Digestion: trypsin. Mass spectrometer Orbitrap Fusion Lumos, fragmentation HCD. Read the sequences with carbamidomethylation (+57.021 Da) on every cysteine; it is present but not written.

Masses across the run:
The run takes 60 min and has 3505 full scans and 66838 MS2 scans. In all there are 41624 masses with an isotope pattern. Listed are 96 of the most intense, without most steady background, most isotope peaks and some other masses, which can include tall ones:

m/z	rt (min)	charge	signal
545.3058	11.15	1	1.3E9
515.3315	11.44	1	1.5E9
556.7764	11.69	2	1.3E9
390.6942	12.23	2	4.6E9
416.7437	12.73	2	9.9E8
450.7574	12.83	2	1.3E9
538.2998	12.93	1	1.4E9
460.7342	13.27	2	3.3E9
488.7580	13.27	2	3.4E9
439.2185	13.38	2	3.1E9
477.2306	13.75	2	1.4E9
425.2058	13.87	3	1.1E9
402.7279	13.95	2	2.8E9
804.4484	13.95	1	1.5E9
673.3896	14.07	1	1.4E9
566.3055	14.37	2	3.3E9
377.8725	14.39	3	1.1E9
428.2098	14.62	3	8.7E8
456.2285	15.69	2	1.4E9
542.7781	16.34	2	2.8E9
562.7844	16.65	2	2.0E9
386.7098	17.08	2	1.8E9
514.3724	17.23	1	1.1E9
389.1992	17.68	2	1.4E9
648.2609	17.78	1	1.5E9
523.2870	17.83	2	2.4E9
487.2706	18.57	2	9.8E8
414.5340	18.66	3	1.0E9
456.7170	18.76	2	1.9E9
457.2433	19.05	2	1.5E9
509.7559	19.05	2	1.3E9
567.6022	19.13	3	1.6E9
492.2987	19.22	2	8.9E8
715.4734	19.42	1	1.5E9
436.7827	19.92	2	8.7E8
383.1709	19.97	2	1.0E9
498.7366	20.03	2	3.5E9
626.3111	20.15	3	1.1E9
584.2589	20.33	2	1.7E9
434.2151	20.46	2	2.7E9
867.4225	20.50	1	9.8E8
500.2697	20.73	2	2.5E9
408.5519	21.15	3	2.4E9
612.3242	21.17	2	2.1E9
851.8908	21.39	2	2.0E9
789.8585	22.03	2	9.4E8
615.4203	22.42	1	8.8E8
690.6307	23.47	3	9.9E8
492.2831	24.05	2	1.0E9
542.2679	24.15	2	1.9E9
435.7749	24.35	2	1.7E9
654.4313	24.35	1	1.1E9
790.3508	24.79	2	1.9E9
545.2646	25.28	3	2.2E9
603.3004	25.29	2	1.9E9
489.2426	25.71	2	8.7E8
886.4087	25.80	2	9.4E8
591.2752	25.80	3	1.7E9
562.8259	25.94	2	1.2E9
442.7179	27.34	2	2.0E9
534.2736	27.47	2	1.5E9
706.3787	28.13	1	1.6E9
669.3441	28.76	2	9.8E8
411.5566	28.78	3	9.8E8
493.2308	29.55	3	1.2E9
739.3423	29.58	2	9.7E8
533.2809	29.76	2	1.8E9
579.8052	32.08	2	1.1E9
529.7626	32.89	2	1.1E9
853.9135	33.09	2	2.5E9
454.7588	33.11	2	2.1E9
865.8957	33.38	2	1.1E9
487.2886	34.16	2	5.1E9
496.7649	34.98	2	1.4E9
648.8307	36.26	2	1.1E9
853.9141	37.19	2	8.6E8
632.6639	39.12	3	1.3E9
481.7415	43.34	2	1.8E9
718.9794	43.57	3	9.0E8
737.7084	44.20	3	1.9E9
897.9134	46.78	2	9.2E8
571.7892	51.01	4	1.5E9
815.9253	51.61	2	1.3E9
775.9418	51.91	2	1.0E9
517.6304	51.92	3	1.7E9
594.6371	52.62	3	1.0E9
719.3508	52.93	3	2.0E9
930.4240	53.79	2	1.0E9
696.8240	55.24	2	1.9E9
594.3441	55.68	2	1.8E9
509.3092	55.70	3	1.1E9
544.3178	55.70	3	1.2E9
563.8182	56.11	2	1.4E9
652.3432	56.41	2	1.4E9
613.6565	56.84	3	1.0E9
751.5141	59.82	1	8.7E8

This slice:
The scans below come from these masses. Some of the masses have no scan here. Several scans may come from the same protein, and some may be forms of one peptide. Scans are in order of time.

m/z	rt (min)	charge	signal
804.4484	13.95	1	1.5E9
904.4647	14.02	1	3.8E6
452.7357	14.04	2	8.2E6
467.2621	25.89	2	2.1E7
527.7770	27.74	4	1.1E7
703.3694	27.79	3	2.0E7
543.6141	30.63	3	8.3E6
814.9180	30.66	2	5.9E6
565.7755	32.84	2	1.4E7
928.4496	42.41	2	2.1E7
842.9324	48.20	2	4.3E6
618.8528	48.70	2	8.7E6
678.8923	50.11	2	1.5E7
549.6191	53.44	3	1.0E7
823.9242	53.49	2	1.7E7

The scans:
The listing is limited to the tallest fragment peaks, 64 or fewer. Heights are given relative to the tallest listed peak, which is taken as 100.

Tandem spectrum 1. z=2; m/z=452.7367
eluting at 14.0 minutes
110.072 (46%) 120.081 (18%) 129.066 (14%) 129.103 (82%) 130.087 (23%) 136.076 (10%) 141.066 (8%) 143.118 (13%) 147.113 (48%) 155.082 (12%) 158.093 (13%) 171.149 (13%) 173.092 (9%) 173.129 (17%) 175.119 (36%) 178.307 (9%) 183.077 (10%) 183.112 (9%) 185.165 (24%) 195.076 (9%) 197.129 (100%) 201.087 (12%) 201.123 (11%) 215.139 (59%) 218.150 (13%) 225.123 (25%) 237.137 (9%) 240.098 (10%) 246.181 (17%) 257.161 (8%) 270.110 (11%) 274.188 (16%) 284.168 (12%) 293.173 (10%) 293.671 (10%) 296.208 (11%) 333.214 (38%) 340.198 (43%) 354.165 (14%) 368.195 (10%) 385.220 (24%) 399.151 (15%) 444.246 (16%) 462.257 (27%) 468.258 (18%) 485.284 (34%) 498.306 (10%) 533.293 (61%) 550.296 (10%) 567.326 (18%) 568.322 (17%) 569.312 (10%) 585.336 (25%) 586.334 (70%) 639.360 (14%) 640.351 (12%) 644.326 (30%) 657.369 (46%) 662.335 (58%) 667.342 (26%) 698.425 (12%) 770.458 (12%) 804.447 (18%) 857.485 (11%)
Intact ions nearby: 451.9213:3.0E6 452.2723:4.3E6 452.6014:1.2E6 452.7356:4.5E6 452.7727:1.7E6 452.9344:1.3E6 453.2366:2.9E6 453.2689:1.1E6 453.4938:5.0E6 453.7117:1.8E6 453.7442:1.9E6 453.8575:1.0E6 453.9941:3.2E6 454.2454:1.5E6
Assignment: ELEAESVK (confidence 0.99)
Labelled peaks:
ion	m/z
y1	147.113
y2	246.181
y3	333.214
y4	462.257
y5	533.293
y6	662.335
y1-H2O	129.103
y1-NH3	130.087
y4-H2O	444.246
y6-H2O	644.326
b2-H2O	225.123
b3-H2O	354.165
a2	215.139

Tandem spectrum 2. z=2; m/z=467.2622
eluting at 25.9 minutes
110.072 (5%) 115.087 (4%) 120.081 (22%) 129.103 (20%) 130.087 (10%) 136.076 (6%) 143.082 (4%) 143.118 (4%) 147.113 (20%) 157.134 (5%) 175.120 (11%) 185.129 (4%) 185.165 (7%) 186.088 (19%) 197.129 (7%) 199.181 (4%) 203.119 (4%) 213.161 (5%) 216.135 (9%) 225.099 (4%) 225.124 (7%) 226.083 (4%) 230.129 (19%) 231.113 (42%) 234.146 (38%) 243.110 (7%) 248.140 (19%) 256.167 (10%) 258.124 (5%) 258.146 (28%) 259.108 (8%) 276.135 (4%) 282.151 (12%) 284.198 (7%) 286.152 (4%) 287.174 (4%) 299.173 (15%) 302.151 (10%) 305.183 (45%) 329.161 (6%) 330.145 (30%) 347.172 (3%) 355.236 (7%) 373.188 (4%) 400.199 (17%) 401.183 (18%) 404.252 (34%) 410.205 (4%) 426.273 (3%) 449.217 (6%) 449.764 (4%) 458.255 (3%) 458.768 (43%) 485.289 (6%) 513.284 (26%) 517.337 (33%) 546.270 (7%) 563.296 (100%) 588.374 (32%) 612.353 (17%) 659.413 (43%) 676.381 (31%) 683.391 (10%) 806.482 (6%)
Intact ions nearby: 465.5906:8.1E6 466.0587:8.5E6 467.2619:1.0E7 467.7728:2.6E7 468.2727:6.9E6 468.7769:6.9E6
Assignment: SGILPYQR (confidence 0.90)
Labelled peaks:
ion	m/z
y1	175.120
y4	563.296
y4++	282.151
y5	676.381
b3	258.146
y2-NH3	286.152
y3-NH3	449.217
y4-NH3	546.270
p-H2O++	458.255
internal-GIL	284.198
Imm-Y	136.076
Likely interfering peptide: QFAALVASK, charge 2, m/z 467.77; its peaks: y1 147.113, y2 234.146, b2 276.135, y3 305.183, b3 347.172, y4 404.252, y5 517.337, y6 588.374, y7 659.413, y8 806.482

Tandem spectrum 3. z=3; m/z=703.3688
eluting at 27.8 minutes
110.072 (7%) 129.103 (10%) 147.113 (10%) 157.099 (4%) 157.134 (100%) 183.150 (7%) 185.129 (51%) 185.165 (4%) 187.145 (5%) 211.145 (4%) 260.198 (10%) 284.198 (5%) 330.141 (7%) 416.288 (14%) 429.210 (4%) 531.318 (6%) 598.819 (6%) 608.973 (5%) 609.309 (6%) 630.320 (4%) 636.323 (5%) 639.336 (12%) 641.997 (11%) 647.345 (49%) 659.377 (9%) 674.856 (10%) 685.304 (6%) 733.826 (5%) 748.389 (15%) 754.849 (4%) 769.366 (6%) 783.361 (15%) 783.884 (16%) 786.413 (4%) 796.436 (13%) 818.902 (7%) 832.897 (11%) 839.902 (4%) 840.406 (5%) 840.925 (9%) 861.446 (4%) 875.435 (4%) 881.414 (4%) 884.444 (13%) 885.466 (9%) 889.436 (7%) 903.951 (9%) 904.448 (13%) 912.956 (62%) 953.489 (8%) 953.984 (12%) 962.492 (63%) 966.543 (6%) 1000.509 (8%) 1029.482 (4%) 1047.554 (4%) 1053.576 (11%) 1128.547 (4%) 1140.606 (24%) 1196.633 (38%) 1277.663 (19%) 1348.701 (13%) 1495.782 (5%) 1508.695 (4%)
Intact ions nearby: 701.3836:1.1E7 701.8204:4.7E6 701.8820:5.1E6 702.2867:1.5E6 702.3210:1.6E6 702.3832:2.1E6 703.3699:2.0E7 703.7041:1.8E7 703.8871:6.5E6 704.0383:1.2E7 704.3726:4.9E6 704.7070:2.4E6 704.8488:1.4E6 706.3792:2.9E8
Assignment: AIVGSNAFAHSSGIHQDGVLK (confidence 0.99)
Labelled peaks:
ion	m/z
y1	147.113
y2	260.198
y4	416.288
y5	531.318
y6	659.377
y7	796.436
y9	966.543
y10	1053.576
y11	1140.606
y12	1277.663
y12++	639.336
y13	1348.701
y13++	674.856
y14	1495.782
y14++	748.389
y16++	840.925
y17++	884.444
y18++	912.956
y18+++	608.973
y19++	962.492
y19+++	641.997
b2	185.129
b3	284.198
y1-H2O	129.103
y18-H2O++	903.951
y18-NH3++	904.448
y19-H2O++	953.489
y19-NH3++	953.984
a2	157.134
internal-VG	157.099
internal-GSNA	330.141
Imm-H	110.072
y18+++ isotope	609.309

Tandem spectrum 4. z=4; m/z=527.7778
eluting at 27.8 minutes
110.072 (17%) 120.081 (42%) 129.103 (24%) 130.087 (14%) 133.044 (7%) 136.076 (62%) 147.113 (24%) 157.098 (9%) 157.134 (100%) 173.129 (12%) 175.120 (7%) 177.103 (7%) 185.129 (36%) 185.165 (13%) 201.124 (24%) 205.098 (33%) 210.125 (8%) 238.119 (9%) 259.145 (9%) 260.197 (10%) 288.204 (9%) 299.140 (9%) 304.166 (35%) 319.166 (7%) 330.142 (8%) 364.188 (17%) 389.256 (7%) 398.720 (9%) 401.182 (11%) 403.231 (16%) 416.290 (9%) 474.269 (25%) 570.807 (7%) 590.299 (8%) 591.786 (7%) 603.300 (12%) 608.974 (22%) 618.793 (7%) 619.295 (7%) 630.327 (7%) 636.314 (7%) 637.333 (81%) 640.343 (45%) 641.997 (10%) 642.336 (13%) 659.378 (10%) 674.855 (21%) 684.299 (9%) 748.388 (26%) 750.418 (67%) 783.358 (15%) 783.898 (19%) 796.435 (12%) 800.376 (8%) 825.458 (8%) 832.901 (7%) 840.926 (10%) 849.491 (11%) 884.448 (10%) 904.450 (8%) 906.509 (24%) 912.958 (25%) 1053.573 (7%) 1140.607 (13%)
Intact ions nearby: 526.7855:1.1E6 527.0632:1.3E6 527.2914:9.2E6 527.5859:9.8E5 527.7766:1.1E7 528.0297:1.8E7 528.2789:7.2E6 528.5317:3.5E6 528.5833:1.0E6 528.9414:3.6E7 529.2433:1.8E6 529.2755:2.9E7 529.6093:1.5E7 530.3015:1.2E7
Same neutral mass as scan 3, in a different charge state and at about the same time. The peaks in common include scan 3's y11, y13++, y14++, y16++, y17++, y18++, y18+++ and y19+++.
Assignment: AIVGSNAFAHSSGIHQDGVLK (confidence 0.99)
Labelled peaks:
ion	m/z
y1	147.113
y2	260.197
y4	416.290
y6	659.378
y7	796.435
y7++	398.720
y10	1053.573
y11	1140.607
y11++	570.807
y13++	674.855
y14++	748.388
y16++	840.926
y17++	884.448
y18++	912.958
y18+++	608.974
y19+++	641.997
b2	185.129
y1-H2O	129.103
y1-NH3	130.087
y12-H2O++	630.327
y18-NH3++	904.450
b13-NH3++	591.786
a2	157.134
internal-VG	157.098
internal-GSNA	330.142
Imm-H	110.072
Imm-F	120.081
y19+++ isotope	642.336
Likely interfering peptide: FGVIYAGAQK, charge 2, m/z 527.29; its peaks: b2 205.098, b3 304.166, y4 403.231, y5 474.269, y6 637.333, y7 750.418, y8 849.491, y9 906.509

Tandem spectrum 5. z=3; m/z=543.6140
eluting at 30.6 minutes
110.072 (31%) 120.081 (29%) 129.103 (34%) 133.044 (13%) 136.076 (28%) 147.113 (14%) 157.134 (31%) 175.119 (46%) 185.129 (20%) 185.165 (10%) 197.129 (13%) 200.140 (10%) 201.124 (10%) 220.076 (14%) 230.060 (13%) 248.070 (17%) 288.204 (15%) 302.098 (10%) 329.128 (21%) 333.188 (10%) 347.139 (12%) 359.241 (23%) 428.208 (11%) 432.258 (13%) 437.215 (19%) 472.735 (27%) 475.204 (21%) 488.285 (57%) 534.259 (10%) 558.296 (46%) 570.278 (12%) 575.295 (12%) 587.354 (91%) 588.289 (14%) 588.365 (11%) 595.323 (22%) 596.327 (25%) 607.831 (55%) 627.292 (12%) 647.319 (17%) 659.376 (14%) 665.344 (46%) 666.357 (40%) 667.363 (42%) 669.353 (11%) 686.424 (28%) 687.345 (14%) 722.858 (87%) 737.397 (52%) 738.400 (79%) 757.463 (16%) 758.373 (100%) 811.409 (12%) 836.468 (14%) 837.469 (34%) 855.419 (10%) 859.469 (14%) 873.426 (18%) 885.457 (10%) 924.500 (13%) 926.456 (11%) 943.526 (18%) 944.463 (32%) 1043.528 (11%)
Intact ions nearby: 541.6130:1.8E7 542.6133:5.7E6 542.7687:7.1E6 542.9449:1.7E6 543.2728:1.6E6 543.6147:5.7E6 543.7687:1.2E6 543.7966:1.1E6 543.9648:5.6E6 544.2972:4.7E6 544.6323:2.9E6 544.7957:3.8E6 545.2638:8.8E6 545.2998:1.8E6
Assignment: IADDVGGVVLDDERR (confidence 0.99)
Labelled peaks:
ion	m/z
y1	175.119
y4	575.295
y10++	558.296
y11++	607.831
y12++	665.344
y13++	722.858
y14++	758.373
b2	185.129
a2	157.134
internal-ADD	302.098
Likely interfering peptide: EAHHIVGEAVVEAIR, charge 3, m/z 543.96; its peaks: y2 288.204, y3 359.241, b4 475.204, y4 488.285, y5 587.354, b5 588.289, y6 686.424, y7 757.463, b8 873.426, y9 943.526, b9 944.463, b10 1043.528

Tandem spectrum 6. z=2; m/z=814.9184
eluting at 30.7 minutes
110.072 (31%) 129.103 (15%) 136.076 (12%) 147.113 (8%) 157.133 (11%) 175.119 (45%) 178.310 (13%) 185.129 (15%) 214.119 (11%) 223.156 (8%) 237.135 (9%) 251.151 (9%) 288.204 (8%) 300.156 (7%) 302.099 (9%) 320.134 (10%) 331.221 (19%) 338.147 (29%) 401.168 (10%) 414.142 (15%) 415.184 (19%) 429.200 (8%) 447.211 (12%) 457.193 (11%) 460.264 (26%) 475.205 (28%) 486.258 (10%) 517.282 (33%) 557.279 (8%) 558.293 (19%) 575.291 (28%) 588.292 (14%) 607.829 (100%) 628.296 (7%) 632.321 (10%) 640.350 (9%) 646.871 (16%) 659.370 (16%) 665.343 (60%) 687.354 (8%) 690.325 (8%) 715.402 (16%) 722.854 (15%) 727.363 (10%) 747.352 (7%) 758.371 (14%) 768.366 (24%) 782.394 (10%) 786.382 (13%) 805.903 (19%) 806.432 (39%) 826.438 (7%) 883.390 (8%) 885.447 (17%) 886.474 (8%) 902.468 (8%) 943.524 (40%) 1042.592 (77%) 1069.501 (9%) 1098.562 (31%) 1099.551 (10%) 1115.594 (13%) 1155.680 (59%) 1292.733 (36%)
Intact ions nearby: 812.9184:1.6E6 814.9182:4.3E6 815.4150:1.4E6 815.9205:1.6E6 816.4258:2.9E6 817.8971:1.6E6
Same neutral mass as scan 5, at another charge and at about the same time. Shared peaks include that scan's b2, y1, y4, y10++, y11++, y12++, y13++ and y14++.
Assignment: IADDVGGVVLDDERR (confidence 0.99)
Labelled peaks:
ion	m/z
y1	175.119
y2	331.221
y3	460.264
y4	575.291
y5	690.325
y7	902.468
y10++	558.293
y11++	607.829
y12++	665.343
y13++	722.854
y14++	758.371
b2	185.129
b3	300.156
b4	415.184
b7	628.296
b8	727.363
b9	826.438
y4-H2O	557.279
y6-NH3	786.382
y7-NH3	885.447
y10-NH3	1098.562
a2	157.133
internal-VGG	214.119
internal-ADD	302.099
internal-ADDV	401.168
Likely interfering peptide: EAHHIVGEAVVEAIR, charge 2, m/z 815.44; its peaks: y2 288.204, b3 338.147, b4 475.205, b5 588.292, b6 687.354, y9 943.524, y10 1042.592, y11 1155.680, y12 1292.733

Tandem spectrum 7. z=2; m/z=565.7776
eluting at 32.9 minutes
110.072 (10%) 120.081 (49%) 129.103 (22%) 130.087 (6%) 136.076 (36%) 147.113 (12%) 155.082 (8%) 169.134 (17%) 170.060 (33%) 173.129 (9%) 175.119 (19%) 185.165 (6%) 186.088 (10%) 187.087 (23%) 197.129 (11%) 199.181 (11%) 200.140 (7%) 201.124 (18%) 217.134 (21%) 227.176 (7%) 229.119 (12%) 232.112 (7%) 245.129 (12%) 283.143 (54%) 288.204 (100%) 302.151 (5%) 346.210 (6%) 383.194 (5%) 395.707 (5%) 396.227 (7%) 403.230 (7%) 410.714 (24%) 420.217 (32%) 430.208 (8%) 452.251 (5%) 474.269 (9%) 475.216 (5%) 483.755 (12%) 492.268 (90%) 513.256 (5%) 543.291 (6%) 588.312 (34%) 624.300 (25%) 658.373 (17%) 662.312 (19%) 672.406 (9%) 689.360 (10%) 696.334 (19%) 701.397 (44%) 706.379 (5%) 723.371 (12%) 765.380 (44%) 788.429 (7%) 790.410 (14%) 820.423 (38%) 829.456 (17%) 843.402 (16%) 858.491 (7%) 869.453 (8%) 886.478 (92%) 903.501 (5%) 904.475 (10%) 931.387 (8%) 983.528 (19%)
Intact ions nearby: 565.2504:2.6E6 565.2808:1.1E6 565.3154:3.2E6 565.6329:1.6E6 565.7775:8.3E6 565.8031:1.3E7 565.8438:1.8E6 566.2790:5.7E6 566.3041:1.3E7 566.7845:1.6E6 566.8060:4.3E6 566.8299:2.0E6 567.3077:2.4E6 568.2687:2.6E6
Assignment: YFPVYDAAGK (confidence 0.90)
Labelled peaks:
ion	m/z
y1	147.113
y4	346.210
y6	624.300
y7	723.371
y8	820.423
y8++	410.714
y1-H2O	129.103
y1-NH3	130.087
a2	283.143
internal-PVYD	475.216
Imm-F	120.081
Imm-Y	136.076
Likely interfering peptide: FPGQLNADLR, charge 2, m/z 565.81; its peaks: y1 175.119, b2 245.129, y2 288.204, b3 302.151, y3 403.230, b4 430.208, y4 474.269, b5 543.291, y5 588.312, y6 701.397, y7 829.456, b8 843.402, y8 886.478, y9 983.528

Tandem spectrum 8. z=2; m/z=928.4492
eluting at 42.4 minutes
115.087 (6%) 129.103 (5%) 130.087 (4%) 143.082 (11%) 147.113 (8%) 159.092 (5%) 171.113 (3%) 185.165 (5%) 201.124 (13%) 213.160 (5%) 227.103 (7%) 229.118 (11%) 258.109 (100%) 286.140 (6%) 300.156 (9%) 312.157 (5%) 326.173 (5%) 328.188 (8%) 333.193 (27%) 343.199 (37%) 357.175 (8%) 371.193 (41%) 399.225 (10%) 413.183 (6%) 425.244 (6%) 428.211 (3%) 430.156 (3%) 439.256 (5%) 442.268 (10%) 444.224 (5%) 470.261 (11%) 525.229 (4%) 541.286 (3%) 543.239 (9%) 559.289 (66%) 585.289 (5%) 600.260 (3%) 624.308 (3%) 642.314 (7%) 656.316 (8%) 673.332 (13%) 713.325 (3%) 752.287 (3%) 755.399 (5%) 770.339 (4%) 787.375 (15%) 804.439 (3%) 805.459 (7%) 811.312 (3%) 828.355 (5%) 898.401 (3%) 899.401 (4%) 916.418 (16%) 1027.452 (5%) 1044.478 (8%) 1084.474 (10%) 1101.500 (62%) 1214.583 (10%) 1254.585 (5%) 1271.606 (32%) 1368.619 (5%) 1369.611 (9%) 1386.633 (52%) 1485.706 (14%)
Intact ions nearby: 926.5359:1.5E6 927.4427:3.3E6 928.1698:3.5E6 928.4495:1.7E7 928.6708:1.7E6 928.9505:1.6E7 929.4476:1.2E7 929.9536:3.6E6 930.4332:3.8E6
Assignment: AADLVDGLGQENNPEWK (confidence 0.99)
Labelled peaks:
ion	m/z
y1	147.113
y2	333.193
y4	559.289
y5	673.332
y6	787.375
y7	916.418
y8	1044.478
y9	1101.500
y10	1214.583
y11	1271.606
y12	1386.633
y13	1485.706
b2	143.082
b3	258.109
b4	371.193
b5	470.261
b6	585.289
b7	642.314
b8	755.399
y1-H2O	129.103
y1-NH3	130.087
y3-H2O	444.224
y7-H2O	898.401
y8-NH3	1027.452
y9-NH3	1084.474
y11-NH3	1254.585
y12-H2O	1368.619
y12-NH3	1369.611
a2	115.087
a4	343.199
a5	442.268
internal-GL	171.113
internal-LV-CO	185.165
internal-DL-CO	201.124
internal-LV	213.160
internal-PE	227.103
internal-DL	229.118
internal-DGL	286.140
internal-ADL	300.156
internal-DLV	328.188
internal-ADLV	399.225
internal-PEW	413.183
Imm-W	159.092

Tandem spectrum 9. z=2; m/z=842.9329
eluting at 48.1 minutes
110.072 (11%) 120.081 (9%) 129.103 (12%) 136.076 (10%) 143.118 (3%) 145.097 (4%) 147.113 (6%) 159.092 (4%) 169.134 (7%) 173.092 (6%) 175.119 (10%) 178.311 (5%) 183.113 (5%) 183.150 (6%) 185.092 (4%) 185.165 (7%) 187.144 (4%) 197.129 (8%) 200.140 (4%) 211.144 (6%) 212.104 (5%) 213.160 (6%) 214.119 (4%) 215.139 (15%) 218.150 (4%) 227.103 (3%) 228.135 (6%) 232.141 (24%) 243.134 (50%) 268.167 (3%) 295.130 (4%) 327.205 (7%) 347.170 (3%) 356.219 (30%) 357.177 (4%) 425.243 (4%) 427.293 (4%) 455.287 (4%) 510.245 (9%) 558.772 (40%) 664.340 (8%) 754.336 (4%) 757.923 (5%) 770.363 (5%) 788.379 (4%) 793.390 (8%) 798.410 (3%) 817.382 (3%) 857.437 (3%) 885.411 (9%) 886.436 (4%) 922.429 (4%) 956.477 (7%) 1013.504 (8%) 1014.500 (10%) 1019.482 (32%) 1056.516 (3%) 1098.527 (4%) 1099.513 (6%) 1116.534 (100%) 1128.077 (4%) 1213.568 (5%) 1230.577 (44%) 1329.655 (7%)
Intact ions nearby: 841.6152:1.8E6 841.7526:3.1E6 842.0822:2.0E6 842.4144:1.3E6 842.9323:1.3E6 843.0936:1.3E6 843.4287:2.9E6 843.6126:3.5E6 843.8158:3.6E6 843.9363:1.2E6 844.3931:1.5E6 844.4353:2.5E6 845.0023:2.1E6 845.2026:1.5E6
Assignment: unknown

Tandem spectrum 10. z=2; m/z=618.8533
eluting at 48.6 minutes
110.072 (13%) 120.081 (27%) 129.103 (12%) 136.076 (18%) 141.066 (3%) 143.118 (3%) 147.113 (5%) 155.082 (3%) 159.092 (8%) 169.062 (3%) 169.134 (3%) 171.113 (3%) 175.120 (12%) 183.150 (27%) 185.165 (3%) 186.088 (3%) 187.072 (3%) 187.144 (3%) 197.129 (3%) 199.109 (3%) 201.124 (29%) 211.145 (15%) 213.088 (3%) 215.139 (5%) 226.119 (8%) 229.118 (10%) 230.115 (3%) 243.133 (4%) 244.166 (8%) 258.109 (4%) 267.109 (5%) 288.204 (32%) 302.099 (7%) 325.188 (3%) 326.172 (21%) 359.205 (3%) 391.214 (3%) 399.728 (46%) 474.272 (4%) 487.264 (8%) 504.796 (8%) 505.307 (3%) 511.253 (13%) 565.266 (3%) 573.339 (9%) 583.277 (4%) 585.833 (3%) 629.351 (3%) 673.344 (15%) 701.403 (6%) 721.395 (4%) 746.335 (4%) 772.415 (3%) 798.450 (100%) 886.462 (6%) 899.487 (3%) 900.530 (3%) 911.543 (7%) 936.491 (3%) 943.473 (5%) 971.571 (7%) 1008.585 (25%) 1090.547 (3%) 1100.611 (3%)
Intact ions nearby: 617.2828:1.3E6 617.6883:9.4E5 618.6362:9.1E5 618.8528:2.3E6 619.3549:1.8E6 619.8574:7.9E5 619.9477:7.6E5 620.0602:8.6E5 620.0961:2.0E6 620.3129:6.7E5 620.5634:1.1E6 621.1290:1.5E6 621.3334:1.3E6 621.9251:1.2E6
Assignment: DLPLPQVADIR (confidence 0.99)
Labelled peaks:
ion	m/z
y1	175.120
y2	288.204
y4	474.272
y5	573.339
y6	701.403
y7	798.450
y7++	399.728
y8	911.543
y9	1008.585
y9++	504.796
b2	229.118
b3	326.172
y7-NH3++	391.214
a2	201.124
internal-VA-CO	143.118
internal-VA	171.113
internal-LP-CO	183.150
internal-AD	187.072
internal-LP	211.145
internal-PQ	226.119
internal-PQV	325.188
internal-PQVAD	511.253

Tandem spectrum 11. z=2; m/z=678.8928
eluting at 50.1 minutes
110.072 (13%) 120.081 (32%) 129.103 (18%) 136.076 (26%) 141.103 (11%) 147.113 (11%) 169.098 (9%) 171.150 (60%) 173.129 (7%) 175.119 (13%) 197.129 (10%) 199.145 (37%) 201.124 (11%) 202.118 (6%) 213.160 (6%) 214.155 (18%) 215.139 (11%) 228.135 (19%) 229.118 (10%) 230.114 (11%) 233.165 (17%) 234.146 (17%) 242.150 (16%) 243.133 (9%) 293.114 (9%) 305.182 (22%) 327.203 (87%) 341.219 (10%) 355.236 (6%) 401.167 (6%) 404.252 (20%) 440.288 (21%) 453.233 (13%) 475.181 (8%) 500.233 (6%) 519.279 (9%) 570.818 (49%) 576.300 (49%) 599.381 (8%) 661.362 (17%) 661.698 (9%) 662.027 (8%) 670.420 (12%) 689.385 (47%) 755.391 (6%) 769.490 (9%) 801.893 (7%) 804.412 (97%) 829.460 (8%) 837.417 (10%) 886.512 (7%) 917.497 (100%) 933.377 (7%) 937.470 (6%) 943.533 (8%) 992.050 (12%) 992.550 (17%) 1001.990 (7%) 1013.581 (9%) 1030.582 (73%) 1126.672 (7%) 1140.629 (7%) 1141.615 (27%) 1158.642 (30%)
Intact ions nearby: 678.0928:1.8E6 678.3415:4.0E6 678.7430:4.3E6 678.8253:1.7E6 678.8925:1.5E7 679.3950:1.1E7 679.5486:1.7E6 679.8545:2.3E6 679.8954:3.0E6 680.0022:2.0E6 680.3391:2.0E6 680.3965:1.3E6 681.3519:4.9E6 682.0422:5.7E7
Assignment: VVQLLDLGDVASK (confidence 0.99)
Labelled peaks:
ion	m/z
y1	147.113
y2	234.146
y3	305.182
y4	404.252
y5	519.279
y6	576.300
y7	689.385
y8	804.412
y9	917.497
y10	1030.582
y11	1158.642
b2	199.145
b3	327.203
b4	440.288
y1-H2O	129.103
y11-H2O	1140.629
y11-NH3	1141.615
y11-H2O++	570.818
a2	171.150
internal-LD-CO	201.124
internal-QL-CO	214.155
internal-VQ	228.135
internal-LD	229.118
internal-QL	242.150
internal-VQL	341.219
internal-QLL	355.236
internal-DLGD	401.167

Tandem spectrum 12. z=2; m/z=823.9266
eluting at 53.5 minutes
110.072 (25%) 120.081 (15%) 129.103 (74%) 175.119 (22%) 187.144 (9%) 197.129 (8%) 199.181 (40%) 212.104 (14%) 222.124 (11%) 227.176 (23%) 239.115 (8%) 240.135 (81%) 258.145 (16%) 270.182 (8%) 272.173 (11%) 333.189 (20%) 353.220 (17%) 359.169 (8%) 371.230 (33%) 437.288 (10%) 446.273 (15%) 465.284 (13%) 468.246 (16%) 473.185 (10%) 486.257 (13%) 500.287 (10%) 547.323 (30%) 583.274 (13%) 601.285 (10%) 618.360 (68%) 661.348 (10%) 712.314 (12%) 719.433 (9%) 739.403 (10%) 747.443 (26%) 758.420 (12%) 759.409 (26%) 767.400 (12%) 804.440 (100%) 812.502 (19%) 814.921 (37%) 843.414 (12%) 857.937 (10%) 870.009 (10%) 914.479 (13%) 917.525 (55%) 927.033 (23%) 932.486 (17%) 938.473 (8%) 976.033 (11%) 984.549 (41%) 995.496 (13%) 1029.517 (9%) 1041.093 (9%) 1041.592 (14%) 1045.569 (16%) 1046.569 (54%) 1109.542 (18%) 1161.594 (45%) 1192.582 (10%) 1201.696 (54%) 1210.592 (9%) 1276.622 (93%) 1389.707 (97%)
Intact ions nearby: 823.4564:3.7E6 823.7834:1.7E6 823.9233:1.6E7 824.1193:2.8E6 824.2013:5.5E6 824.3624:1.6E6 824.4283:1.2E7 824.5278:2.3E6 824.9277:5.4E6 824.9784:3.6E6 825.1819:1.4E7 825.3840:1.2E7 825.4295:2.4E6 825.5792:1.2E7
Assignment: EKLDDELWATLSAR (confidence 0.99)
Labelled peaks:
ion	m/z
y1	175.119
y3	333.189
y4	446.273
y5	547.323
y6	618.360
y7	804.440
y8	917.525
y9	1046.569
y10	1161.594
y11	1276.622
y12	1389.707
y13++	759.409
b2	258.145
b3	371.230
b4	486.257
b5	601.285
b7	843.414
b2-H2O	240.135
b3-H2O	353.220
b4-H2O	468.246
b5-H2O	583.274
b6-H2O	712.314
p-H2O++	814.921

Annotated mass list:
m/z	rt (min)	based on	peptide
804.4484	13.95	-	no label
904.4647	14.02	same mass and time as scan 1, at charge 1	ELEAESVK
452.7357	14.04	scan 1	ELEAESVK
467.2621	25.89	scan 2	SGILPYQR
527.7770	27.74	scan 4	AIVGSNAFAHSSGIHQDGVLK
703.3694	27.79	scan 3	AIVGSNAFAHSSGIHQDGVLK
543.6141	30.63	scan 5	IADDVGGVVLDDERR
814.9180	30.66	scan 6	IADDVGGVVLDDERR
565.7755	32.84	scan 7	YFPVYDAAGK
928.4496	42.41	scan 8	AADLVDGLGQENNPEWK
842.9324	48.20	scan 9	no label
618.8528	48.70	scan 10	DLPLPQVADIR
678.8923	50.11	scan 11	VVQLLDLGDVASK
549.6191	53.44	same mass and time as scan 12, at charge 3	EKLDDELWATLSAR
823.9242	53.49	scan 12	EKLDDELWATLSAR